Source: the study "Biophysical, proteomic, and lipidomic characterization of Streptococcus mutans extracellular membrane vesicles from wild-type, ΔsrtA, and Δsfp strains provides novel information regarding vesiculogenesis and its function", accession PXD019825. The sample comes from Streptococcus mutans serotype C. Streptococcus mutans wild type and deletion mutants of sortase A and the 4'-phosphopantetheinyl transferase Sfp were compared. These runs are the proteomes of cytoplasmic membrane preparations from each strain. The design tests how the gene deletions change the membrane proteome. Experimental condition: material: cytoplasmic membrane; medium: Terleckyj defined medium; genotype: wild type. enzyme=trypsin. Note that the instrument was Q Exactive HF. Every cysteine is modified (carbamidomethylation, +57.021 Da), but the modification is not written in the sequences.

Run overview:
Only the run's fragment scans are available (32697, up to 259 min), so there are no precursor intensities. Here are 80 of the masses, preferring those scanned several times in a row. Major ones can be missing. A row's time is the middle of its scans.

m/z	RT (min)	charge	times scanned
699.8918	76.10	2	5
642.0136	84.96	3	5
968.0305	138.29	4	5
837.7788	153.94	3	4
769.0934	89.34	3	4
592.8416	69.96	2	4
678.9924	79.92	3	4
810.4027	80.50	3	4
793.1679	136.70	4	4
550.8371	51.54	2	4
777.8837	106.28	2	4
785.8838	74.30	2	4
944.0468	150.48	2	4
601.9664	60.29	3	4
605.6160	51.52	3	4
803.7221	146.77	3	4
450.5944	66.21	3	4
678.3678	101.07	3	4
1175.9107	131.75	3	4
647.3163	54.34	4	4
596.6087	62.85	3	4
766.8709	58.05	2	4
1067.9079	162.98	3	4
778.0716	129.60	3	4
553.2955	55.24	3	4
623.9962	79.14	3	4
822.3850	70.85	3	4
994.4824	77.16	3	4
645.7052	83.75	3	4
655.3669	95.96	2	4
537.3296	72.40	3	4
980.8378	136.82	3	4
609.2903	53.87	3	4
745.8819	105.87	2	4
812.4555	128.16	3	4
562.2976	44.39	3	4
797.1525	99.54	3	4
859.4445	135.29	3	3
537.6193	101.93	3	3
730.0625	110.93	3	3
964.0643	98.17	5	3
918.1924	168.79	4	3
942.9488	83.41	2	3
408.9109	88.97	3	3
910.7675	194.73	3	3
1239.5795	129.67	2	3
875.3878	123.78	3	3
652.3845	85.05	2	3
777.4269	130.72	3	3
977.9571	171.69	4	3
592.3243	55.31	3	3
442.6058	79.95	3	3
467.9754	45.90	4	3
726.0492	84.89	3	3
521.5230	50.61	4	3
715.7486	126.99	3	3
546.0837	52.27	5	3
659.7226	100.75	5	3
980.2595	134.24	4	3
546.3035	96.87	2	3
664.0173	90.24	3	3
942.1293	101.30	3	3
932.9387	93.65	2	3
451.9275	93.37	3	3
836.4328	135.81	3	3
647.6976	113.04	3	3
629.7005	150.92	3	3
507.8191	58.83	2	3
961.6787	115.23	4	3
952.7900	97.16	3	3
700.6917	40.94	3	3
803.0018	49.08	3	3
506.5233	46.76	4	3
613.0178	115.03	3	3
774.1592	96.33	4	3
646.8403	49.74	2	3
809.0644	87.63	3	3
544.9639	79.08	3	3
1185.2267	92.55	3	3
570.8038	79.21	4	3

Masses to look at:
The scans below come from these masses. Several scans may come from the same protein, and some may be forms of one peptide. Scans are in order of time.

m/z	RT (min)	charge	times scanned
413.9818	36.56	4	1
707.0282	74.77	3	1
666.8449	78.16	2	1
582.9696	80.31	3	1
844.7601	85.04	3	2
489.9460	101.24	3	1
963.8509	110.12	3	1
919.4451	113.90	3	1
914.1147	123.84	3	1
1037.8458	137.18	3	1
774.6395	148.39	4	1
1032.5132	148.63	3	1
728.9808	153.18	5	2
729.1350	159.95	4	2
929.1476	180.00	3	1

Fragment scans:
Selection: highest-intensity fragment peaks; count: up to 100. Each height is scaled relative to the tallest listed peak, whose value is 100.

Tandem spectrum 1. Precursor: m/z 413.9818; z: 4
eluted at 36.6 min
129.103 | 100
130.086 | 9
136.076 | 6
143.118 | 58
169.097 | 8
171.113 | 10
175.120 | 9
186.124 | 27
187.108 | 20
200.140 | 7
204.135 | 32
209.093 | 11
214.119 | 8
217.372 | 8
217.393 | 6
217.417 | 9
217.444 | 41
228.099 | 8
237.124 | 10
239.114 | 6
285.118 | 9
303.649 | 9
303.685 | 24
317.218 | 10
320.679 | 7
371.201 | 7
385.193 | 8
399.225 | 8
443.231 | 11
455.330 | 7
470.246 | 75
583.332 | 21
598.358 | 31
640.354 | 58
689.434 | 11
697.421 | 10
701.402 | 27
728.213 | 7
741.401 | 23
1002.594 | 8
Marked peaks: 470.246: y4 | 640.354: y6 | 598.358: b6 | 741.401: y7 | 583.332: y5 | 443.231: y9 2+ | 697.421: b7 | 175.120: y1 | 399.225: IGID internal | 214.119: y6 3+ | 200.140: b2 | 320.679: y6 2+ | 371.201: y7 2+
Best hit: AKIGIDVAGSTGIGHTR
Confidence in the match: 99%

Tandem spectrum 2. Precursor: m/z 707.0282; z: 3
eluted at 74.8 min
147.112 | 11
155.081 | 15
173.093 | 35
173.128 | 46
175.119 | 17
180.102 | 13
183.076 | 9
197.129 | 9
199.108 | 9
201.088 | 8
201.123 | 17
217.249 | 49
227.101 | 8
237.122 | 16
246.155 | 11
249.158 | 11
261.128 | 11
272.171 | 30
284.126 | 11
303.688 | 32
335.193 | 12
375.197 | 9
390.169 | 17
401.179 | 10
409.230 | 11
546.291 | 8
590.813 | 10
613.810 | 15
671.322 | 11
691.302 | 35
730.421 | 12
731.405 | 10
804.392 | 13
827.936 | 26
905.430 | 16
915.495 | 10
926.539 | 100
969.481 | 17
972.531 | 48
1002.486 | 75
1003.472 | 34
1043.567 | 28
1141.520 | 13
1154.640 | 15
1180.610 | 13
Marked peaks: 972.531: y10 | 173.093: a2 | 1043.567: y11 | 827.936: y16 2+ | 1180.610: y12 | 335.193: y3 | 284.126: b3-H2O | 147.112: y1 | 915.495: y9 | 590.813: y12 2+ | 183.076: b2-H2O | 201.088: b2
Best hit: EATYTM[+15.9949]LLHAGPEIAVASTK
Confidence in the match: 90%

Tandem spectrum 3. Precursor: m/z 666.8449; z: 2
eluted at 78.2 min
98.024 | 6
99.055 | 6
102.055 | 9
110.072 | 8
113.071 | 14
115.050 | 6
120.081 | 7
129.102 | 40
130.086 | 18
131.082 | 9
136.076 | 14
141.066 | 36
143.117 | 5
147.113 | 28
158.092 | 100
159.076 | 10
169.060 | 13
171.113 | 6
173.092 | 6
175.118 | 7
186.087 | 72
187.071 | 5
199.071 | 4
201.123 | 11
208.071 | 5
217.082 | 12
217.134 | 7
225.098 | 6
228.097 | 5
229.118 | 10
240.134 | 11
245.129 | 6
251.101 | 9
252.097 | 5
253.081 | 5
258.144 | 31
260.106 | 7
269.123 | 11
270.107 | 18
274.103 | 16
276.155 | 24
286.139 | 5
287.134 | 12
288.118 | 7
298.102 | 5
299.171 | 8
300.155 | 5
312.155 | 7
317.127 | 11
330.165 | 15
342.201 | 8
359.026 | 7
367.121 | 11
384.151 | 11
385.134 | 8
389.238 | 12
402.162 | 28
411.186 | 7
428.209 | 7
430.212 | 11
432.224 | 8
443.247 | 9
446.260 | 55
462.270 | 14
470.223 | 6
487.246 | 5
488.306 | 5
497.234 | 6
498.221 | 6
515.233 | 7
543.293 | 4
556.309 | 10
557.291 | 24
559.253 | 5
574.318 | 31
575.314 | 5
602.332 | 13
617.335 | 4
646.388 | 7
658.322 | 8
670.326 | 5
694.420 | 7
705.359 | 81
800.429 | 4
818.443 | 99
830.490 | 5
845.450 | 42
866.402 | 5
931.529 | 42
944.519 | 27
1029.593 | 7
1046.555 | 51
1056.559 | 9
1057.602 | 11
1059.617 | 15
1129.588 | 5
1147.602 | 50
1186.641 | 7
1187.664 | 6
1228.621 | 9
Marked peaks: 158.092: a2 | 818.443: y7 | 705.359: y6 | 186.087: b2 | 446.260: y4 | 1046.555: y9 | 1147.602: y10 | 931.529: y8 | 129.102: y1-H2O | 574.318: y5 | 258.144: y2-H2O | 402.162: b4 | 147.113: y1 | 557.291: y5-NH3 | 276.155: y2 | 270.107: b3-NH3 | 130.086: y1-NH3 | 330.165: TDI internal | 169.060: b2-NH3 | 389.238: y3 | 217.082: TD internal | 287.134: b3 | 384.151: b4-H2O | 430.212: LMQG internal | 269.123: b3-H2O | 317.127: MQG internal | 201.123: DI-CO internal | 229.118: DI internal | 556.309: y5-H2O | 102.055: immonium E | 443.247: TDIL internal | 342.201: DIL internal | 299.171: QGL internal | 385.134: b4-NH3 | 288.118: ATD internal | 312.155: TDI-H2O internal | 260.106: MQ internal | 217.134: LM-CO internal | 498.221: b5-NH3 | 173.092: AT internal | 245.129: LM internal | 171.113: GL internal | 497.234: b5-H2O | 300.155: GLE internal | 143.117: GL-CO internal | 1129.588: y10-H2O | 800.429: y7-H2O | 199.071: TD-H2O internal
Best hit: NATDILMQGLEK
Confidence in the match: 99%

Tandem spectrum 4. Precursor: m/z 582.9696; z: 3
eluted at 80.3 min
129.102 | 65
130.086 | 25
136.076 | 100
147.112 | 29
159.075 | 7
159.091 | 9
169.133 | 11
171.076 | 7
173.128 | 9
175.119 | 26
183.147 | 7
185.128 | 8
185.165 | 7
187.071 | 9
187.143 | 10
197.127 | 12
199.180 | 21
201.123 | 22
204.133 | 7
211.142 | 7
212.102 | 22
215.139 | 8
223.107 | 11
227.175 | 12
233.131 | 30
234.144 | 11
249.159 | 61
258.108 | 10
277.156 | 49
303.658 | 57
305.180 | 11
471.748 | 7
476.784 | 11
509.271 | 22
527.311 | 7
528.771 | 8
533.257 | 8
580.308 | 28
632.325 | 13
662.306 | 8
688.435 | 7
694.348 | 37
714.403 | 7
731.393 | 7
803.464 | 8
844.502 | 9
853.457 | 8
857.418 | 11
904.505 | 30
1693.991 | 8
Marked peaks: 136.076: immonium Y | 129.102: y1-H2O | 249.159: a2 | 277.156: b2 | 694.348: y7 | 147.112: y1 | 580.308: y6 | 130.086: y1-NH3 | 509.271: y5 | 199.180: IL-CO internal | 227.175: IL internal | 857.418: y8 | 234.144: y2 | 305.180: y3 | 185.128: LA internal | 803.464: b8 | 159.075: GT internal
Best hit: IYILAAGTSYNAGFASK
Confidence in the match: 90%

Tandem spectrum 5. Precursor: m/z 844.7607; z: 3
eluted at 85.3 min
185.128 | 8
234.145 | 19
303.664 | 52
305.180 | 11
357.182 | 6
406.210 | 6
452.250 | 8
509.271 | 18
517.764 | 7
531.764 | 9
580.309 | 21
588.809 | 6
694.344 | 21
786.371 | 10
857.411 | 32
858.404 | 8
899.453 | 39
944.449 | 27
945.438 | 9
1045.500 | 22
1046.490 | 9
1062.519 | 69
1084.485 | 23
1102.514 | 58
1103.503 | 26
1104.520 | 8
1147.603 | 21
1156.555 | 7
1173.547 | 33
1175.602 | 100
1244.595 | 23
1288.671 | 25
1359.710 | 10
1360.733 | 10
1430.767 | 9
Relative to scan 4, the neutral mass is about 785.37 Da heavier. Shared peaks include that scan's y2, y3, y5, y6, y7 and y8. Shifted by that mass: that scan's b2 to 1062.519 (b9 here).
Marked peaks: 1175.602: b10 | 1062.519: b9 | 1102.514: y11 | 899.453: b8 | 1173.547: y12 | 857.411: y8 | 944.449: y9 | 1288.671: b11 | 1244.595: y13 | 1084.485: y11-H2O | 1045.500: y10 | 694.344: y7 | 580.309: y6 | 1147.603: a10 | 234.145: y2 | 509.271: y5 | 305.180: y3 | 1359.710: b12 | 786.371: b7 | 531.764: b9 2+ | 1430.767: b13 | 185.128: LA internal | 452.250: y4
Best hit: SVQEADRIYILAAGTSYNAGFASK
Confidence in the match: 99%

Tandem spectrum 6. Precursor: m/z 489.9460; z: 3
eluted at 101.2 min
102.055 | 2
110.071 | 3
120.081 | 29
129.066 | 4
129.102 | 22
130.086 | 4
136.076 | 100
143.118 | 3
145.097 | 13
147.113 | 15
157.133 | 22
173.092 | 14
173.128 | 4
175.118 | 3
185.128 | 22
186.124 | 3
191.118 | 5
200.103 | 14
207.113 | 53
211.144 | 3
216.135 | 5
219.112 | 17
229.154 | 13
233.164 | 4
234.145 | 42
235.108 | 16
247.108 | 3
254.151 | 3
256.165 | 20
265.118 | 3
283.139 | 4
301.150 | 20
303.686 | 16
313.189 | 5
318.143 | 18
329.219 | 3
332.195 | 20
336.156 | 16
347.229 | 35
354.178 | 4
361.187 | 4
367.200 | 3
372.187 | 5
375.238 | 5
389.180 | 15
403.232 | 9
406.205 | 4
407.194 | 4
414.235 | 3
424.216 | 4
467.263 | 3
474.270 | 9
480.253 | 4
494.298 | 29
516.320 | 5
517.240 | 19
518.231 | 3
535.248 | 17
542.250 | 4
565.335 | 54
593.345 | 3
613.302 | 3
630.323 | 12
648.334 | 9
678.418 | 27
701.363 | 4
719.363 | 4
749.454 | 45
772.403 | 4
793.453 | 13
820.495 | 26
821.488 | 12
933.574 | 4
Marked peaks: 136.076: immonium Y | 565.335: y5 | 207.113: a2 | 749.454: y7 | 234.145: y2 | 347.229: y3 | 494.298: y4 | 120.081: immonium F | 678.418: y6 | 820.495: y8 | 157.133: IA-CO internal | 185.128: IA internal | 129.102: y1-H2O | 256.165: IAA internal | 332.195: LAF internal | 301.150: TAQ internal | 517.240: b5-H2O | 318.143: b3-H2O | 219.112: AF internal | 535.248: b5 | 336.156: b3 | 235.108: b2 | 389.180: b4-H2O | 147.113: y1 | 173.092: TA internal | 200.103: AQ internal | 145.097: TA-CO internal | 630.323: b6-H2O | 648.334: b6 | 403.232: ALAF internal | 313.189: AQI internal | 191.118: AF-CO internal | 216.135: y2-H2O | 283.139: TAQ-H2O internal | 407.194: b4 | 772.403: b8-H2O | 130.086: y1-NH3 | 933.574: y9 | 701.363: b7-H2O | 329.219: y3-H2O | 518.231: b5-NH3 | 247.108: YT-H2O internal | 265.118: YT internal | 414.235: TAQI internal
Best hit: AYTAQIAALAFLSK
Confidence in the match: 99%

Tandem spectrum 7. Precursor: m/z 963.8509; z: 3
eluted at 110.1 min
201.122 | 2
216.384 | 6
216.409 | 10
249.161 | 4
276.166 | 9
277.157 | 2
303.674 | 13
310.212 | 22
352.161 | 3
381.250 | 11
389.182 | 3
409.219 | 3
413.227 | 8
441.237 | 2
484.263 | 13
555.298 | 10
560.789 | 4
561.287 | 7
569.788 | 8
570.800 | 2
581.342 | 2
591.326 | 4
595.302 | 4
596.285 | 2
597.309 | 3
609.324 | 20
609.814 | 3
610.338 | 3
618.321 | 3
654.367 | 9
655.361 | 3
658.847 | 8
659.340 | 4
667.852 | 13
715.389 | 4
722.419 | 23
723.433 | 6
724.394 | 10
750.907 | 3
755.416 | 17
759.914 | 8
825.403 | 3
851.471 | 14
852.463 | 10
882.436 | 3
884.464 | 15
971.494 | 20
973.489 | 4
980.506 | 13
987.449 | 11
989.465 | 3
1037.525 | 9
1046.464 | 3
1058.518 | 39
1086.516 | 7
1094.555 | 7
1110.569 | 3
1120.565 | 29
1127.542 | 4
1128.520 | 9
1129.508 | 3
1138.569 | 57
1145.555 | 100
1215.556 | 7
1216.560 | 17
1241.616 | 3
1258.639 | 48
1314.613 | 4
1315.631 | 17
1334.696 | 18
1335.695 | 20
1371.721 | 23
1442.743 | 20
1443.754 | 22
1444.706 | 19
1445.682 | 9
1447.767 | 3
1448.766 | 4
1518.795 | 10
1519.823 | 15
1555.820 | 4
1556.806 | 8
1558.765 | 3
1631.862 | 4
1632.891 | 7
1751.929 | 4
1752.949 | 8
Marked peaks: 1145.555: y11 | 1138.569: b11 | 1258.639: y12 | 1058.518: y10 | 1120.565: b11-H2O | 1371.721: y13 | 722.419: b7 | 310.212: PVL internal | 1443.754: y14 iso1 | 1442.743: y14 | 1335.695: b13 iso1 | 971.494: y9 | 1334.696: b13 | 755.416: y7 | 884.464: y8 | 851.471: b8 | 667.852: b13 2+ | 484.263: y4 | 980.506: b9 | 381.250: PVLA internal | 555.298: y5 | 1518.795: b15 | 724.394: b14 2+ | 1128.520: y11-NH3 | 654.367: y6 | 1037.525: b10 | 276.166: y2 | 569.788: b11 2+ | 413.227: y3 | 759.914: b15 2+ | 658.847: b13-H2O 2+ | 1127.542: y11-H2O | 1555.820: y15 | 591.326: b6-H2O | 560.789: b11-H2O 2+ | 1448.766: b14 iso1 | 715.389: b14-H2O 2+ | 750.907: b15-H2O 2+ | 1447.767: b14 | 1241.616: y12-NH3 | 409.219: b4 | 618.321: b12 2+ | 201.122: IS internal
Best hit: HGTISLIEEGTPVLALISSSETVAAHTR
Confidence in the match: 99%

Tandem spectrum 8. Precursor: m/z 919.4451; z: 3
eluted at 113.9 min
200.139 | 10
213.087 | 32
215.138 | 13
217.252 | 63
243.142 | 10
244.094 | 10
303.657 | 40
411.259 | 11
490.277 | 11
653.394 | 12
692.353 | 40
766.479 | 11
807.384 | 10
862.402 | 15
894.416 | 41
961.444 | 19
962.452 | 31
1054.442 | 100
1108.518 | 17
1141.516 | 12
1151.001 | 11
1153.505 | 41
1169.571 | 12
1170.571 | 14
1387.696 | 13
Marked peaks: 1054.442: y9 | 894.416: y8 | 1153.505: y10 | 692.353: y6 | 653.394: b6 | 766.479: b7 | 411.259: SPLL internal | 490.277: y4 | 807.384: y7 | 243.142: b2
Best hit: NKSPLLIGLGEGYNM[+15.9949]VCSDAMAMIR
Confidence in the match: 90%

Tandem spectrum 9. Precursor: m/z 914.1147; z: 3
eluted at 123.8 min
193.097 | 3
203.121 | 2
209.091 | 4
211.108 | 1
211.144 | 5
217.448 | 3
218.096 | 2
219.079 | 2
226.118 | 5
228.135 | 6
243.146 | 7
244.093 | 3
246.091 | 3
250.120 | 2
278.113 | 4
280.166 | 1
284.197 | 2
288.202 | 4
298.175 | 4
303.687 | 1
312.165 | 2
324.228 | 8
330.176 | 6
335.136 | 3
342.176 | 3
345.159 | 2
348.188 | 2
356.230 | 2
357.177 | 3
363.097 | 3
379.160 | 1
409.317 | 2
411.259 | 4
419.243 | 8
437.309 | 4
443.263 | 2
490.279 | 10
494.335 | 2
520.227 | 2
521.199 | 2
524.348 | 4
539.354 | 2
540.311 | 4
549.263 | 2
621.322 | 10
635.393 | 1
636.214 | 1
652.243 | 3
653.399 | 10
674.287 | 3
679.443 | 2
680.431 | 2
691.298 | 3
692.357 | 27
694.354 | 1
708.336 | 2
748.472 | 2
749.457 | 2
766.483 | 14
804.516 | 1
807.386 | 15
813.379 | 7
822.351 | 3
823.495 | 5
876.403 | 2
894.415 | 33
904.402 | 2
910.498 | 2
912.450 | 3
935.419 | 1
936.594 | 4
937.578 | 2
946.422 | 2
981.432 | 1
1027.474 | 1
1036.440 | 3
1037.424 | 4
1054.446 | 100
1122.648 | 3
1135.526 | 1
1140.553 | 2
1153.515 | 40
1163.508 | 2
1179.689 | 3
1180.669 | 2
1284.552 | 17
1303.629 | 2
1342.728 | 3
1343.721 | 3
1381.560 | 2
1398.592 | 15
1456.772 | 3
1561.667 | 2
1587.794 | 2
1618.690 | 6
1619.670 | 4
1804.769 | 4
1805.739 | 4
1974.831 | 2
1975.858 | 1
Compared with scan 8, the neutral mass is about 15.99 Da lighter. Shared peaks include that scan's b6, b7, y4, y6, y7, y8, y9 and y10.
Marked peaks: 1054.446: y9 | 1153.515: y10 | 894.415: y8 | 692.357: y6 | 1284.552: y11 | 807.386: y7 | 1398.592: y12 | 766.483: b7 | 653.399: b6 | 490.279: y4 | 621.322: y5 | 324.228: PLL internal | 419.243: y3 | 243.146: b2 | 330.176: b3 | 1618.690: y14 | 228.135: GLG internal | 226.118: b2-NH3 | 211.144: PL internal | 823.495: b8 | 936.594: b9 | 411.259: SPLL internal | 540.311: b5 | 288.202: y2 | 1037.424: y9-NH3 | 1804.769: y16 | 298.175: SPL internal | 437.309: PLLI internal | 278.113: YN internal | 691.298: y12-NH3 2+ | 357.177: GLGE internal | 335.136: GYN internal | 1179.689: b12 | 1036.440: y9-H2O | 1122.648: b11 | 244.093: GEG internal | 246.091: NM internal | 1343.721: b13 iso1 | 1456.772: b14 | 1342.728: b13 | 363.097: CSD internal | 1381.560: y12-NH3 | 1587.794: b15 | 345.159: NMV internal | 748.472: b7-H2O | 312.165: b3-H2O | 1561.667: y13 | 284.197: LIG internal | 494.335: PLLIG internal | 876.403: y8-H2O | 749.457: b7-NH3 | 1974.831: y18 | 250.120: YN-CO internal | 218.096: NM-CO internal | 635.393: b6-H2O | 1135.526: y10-H2O | 280.166: SPL-H2O internal
Best hit: NKSPLLIGLGEGYNMVCSDAMAMIR
Confidence in the match: 99%

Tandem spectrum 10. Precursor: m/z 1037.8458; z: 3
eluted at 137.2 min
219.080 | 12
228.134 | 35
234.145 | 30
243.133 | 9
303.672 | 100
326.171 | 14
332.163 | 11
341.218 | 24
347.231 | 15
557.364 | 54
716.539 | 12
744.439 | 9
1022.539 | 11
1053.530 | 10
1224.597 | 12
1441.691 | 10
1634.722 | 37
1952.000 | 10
Marked peaks: 557.364: y5 | 234.145: y2 | 347.231: y3 | 326.171: PVE internal | 219.080: b2 | 1224.597: y10 | 332.163: b3
Best hit: SMIETLTDTPVELGIASEWGYNM[+15.9949]PLLSK
Confidence in the match: 55%

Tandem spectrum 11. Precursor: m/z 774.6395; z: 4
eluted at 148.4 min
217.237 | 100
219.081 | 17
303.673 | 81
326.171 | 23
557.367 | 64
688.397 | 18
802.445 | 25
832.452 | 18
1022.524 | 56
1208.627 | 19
Marked peaks: 557.367: y5 | 1022.524: y9 | 802.445: y7 | 326.171: PVE internal | 1208.627: y10 | 688.397: y6 | 219.081: b2
Best hit: SMIETLTDTPVELGIASEWGYNMPLLSK
Confidence in the match: 60%

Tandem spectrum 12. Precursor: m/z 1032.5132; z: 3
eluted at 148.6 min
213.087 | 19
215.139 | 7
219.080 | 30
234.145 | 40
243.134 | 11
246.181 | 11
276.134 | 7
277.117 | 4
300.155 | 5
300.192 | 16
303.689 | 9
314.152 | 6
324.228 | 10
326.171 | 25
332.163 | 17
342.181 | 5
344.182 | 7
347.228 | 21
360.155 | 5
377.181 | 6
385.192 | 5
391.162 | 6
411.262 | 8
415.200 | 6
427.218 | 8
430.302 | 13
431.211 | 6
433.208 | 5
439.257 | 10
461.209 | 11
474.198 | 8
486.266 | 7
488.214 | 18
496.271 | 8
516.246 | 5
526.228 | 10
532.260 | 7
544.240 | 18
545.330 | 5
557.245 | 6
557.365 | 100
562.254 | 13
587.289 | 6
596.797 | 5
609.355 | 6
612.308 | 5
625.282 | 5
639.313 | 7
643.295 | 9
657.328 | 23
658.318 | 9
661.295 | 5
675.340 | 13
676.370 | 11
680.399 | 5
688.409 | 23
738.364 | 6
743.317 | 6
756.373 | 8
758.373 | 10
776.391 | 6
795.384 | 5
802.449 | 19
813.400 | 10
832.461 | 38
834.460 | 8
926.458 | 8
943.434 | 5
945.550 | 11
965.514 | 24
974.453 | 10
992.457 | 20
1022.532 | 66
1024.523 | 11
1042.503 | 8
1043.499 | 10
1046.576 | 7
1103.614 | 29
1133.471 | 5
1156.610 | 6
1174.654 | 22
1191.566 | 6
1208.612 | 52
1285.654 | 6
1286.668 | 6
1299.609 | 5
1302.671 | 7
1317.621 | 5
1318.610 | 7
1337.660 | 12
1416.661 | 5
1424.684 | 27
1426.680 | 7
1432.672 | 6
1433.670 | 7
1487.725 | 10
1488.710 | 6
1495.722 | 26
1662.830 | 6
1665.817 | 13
Marked peaks: 557.365: y5 | 1022.532: y9 | 1208.612: y10 | 234.145: y2 | 219.080: b2 | 1424.684: y12 | 1495.722: y13 | 326.171: PVE internal | 965.514: y8 | 657.328: b6-H2O | 688.409: y6 | 347.228: y3 | 992.457: b9 | 802.449: y7 | 544.240: b5-H2O | 332.163: b3 | 675.340: b6 | 562.254: b5 | 1665.817: y15 | 1337.660: y11 | 243.134: IE internal | 461.209: b4 | 439.257: PVEL internal | 758.373: b7-H2O | 974.453: b9-H2O | 1487.725: b14 | 324.228: PLL internal | 411.262: PLLS internal | 474.198: ASEW internal | 427.218: TPVE internal | 344.182: IET internal | 215.139: TL internal | 431.211: TLTD internal | 776.391: b7 | 314.152: b3-H2O | 1299.609: b12-H2O | 433.208: a4 | 300.155: ELG internal | 1317.621: b12 | 342.181: MPL internal
Best hit: SMIETLTDTPVELGIASEWGYNMPLLSK
Confidence in the match: 99%

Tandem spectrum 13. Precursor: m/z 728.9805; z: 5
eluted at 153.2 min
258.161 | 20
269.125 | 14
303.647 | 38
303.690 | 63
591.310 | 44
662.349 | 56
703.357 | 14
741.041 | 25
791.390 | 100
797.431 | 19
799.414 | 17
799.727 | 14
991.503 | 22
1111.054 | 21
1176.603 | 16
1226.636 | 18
Marked peaks: 791.390: y7 | 662.349: y6 | 591.310: y5 | 991.503: y9 | 1111.054: b21-H2O 2+ | 1176.603: b22 2+
Best hit: AVGEAN[+0.9840]GKKEALEFDLVHELSIVAQSIEASLSER
Confidence in the match: 55%

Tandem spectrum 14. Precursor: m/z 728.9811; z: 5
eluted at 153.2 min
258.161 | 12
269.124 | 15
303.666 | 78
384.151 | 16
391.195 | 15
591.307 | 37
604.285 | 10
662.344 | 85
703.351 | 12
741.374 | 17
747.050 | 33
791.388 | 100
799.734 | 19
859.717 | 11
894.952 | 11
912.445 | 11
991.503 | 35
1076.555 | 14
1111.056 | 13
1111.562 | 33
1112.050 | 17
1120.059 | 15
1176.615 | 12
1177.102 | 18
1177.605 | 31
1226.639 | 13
Marked peaks: 791.388: y7 | 662.344: y6 | 591.307: y5 | 991.503: y9 | 1111.562: b21-NH3 2+ | 747.050: b21 3+ | 391.195: y3 | 1120.059: b21 2+ | 1076.555: b20 2+ | 1111.056: b21-H2O 2+ | 1176.615: b22 2+
Best hit: AVGEAN[+0.9840]GKKEALEFDLVHELSIVAQSIEASLSER
Confidence in the match: 45%

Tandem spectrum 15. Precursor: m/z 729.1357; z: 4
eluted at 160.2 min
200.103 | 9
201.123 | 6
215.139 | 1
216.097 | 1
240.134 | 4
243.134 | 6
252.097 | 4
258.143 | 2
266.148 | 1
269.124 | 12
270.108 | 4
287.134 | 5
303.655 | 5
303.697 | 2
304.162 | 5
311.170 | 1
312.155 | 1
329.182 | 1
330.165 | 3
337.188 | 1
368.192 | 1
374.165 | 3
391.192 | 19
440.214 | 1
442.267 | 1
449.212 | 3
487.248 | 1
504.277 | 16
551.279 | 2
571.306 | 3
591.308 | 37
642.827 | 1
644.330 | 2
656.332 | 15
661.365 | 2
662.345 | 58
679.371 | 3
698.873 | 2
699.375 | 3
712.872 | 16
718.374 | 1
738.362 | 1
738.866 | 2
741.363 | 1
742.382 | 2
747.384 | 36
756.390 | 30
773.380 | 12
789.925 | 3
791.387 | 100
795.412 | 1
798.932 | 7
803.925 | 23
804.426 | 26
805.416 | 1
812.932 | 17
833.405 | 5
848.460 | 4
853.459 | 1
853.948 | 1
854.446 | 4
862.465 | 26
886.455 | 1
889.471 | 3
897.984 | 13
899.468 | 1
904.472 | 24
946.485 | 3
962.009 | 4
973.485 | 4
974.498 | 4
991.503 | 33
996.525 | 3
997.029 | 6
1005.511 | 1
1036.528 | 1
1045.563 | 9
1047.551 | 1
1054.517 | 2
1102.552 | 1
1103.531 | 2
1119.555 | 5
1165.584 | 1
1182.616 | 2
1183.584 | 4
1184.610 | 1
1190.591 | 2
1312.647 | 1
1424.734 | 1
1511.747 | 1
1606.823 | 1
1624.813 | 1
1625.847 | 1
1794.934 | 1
Marked peaks: 791.387: y7 | 662.345: y6 | 591.308: y5 | 747.384: b13-H2O 2+ | 991.503: y9 | 756.390: b13 2+ | 804.426: b14-NH3 2+ | 862.465: b15 2+ | 904.472: y8 | 803.925: b14-H2O 2+ | 391.192: y3 | 812.932: b14 2+ | 712.872: b12 2+ | 504.277: y4 | 656.332: b11 2+ | 897.984: b16 2+ | 773.380: y7-H2O | 200.103: AQ internal | 1045.563: b9 | 243.134: LE internal | 201.123: LS internal | 997.029: b18-H2O 2+ iso1 | 304.162: y2 | 287.134: y2-NH3 | 1119.555: y10 | 833.405: b7 | 240.134: b2-H2O | 962.009: b17 2+ | 973.485: y9-H2O | 571.306: b5 | 374.165: y3-NH3 | 946.485: b8 | 330.165: ELS internal | 996.525: b18-H2O 2+ | 889.471: b16-NH3 2+ | 1182.616: b10 | 258.143: b2 | 644.330: y6-H2O | 551.279: y10-H2O 2+ | 1190.591: y11 | 442.267: b4 | 216.097: QS internal | 1165.584: b10-NH3 | 1424.734: b12 | 329.182: b3 | 487.248: y4-NH3 | 215.139: LE-CO internal | 853.459: b15-H2O 2+ | 311.170: b3-H2O | 312.155: b3-NH3 | 853.948: b15-NH3 2+ | 886.455: y8-H2O | 718.374: b6
Best hit: KEALEFDLVHELSIVAQSIEASLSER
Confidence in the match: 99%

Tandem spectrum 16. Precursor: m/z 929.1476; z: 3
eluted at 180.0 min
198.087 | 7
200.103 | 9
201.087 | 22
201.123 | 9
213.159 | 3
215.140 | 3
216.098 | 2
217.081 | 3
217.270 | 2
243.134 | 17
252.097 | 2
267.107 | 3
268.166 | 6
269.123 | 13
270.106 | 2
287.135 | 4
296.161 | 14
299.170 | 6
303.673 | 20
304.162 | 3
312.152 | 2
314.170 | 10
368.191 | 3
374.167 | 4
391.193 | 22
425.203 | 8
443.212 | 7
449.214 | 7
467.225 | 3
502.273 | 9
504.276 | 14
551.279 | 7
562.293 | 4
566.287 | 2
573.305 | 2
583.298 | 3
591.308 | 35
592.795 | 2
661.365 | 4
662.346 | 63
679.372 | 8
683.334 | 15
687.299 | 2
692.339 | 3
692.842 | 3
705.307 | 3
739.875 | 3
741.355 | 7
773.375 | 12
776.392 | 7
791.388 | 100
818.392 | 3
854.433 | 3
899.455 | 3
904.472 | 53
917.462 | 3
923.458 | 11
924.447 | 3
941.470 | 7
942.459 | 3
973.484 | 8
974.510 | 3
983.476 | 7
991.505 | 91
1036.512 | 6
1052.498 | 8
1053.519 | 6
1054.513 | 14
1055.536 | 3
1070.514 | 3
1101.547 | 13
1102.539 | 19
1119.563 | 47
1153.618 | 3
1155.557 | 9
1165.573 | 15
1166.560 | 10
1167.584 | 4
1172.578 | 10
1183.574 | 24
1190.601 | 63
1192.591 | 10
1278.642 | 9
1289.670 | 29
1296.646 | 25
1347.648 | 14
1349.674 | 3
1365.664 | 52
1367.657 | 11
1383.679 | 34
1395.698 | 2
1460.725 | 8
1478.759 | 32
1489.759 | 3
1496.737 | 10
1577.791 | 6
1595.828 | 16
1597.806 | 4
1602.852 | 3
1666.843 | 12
Against scan 15, the neutral mass is about 128.09 Da lighter. Recurring here: scan 15's y4, y5, y6, y7, y8, y9, y10 and y11. Moved by the same mass: that scan's b3 to 201.087 (b2 here), b4 to 314.170 (b3 here), b5 to 443.212 (b4 here), b7 to 705.307 (b6 here), b8 to 818.392 (b7 here).
Marked peaks: 791.388: y7 | 991.505: y9 | 662.346: y6 | 1190.601: y11 | 904.472: y8 | 1365.664: b12-H2O | 1119.563: y10 | 591.308: y5 | 1383.679: b12 | 1478.759: b13-H2O | 1289.670: y12 | 1296.646: b11 | 1183.574: b10 | 391.193: y3 | 201.087: b2 | 1102.539: y10-NH3 | 243.134: LE internal | 1595.828: b14 | 683.334: b12-H2O 2+ | 504.276: y4 | 1054.513: b9 | 296.161: y5 2+ | 1101.547: y10-H2O | 773.375: y7-H2O | 923.458: precursor-NH3 3+ | 1172.578: y11-H2O | 314.170: b3 | 200.103: AQ internal | 1278.642: b11-H2O | 201.123: LS internal | 425.203: b4-H2O | 973.484: y9-H2O | 443.212: b4 | 551.279: y10-H2O 2+ | 198.087: QS-H2O internal | 941.470: b17 2+ | 1036.512: b9-H2O | 299.170: VAQ internal | 287.135: y2-NH3 | 374.167: y3-NH3 | 917.462: b8 | 467.225: HELS internal | 818.392: b7 | 692.842: b12 2+ iso1 | 267.107: HE internal | 304.162: y2 | 217.081: SE internal | 692.339: b12 2+ | 1602.852: y15 | 739.875: b13-H2O 2+ | 213.159: LV internal | 899.455: b8-H2O | 215.140: LE-CO internal | 705.307: b6 | 216.098: QS internal | 687.299: b6-H2O | 573.305: y5-H2O
Best hit: EALEFDLVHELSIVAQSIEASLSER
Confidence in the match: 99%

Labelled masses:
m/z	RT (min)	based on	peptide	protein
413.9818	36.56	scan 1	AKIGIDVAGSTGIGHTR	glmS
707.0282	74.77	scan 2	EATYTM[+15.9949]LLHAGPEIAVASTK	glmS
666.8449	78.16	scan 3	NATDILMQGLEK	glmS
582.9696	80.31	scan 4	IYILAAGTSYNAGFASK	glmS
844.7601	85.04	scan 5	SVQEADRIYILAAGTSYNAGFASK	glmS
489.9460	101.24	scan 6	AYTAQIAALAFLSK	glmS
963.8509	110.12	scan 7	HGTISLIEEGTPVLALISSSETVAAHTR	glmS
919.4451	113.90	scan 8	NKSPLLIGLGEGYNM[+15.9949]VCSDAMAMIR	glmS
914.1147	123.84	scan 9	NKSPLLIGLGEGYNMVCSDAMAMIR	glmS
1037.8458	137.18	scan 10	SMIETLTDTPVELGIASEWGYNM[+15.9949]PLLSK (uncertain)	glmS, if the peptide is right
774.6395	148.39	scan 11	SMIETLTDTPVELGIASEWGYNMPLLSK (uncertain)	glmS, if the peptide is right
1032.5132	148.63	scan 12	SMIETLTDTPVELGIASEWGYNMPLLSK	glmS
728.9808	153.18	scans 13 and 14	AVGEAN[+0.9840]GKKEALEFDLVHELSIVAQSIEASLSER (uncertain)	glmS, if the peptide is right
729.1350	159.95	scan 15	KEALEFDLVHELSIVAQSIEASLSER	glmS
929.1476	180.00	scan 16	EALEFDLVHELSIVAQSIEASLSER	glmS

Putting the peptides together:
- Scans 1, 2, 3, 4, 5, 6, 7, 8, 9, 12, 15 and 16: 11 peptides of Glutamine--fructose-6-phosphate aminotransferase [isomerizing] (glmS, Q8DTY0). These scans cover residues 12-23, 57-73, 175-199, 287-338, 382-415, 424-449 and 503-530 of its 604 residues. Scans 10, 11, 13 and 14 may belong here too.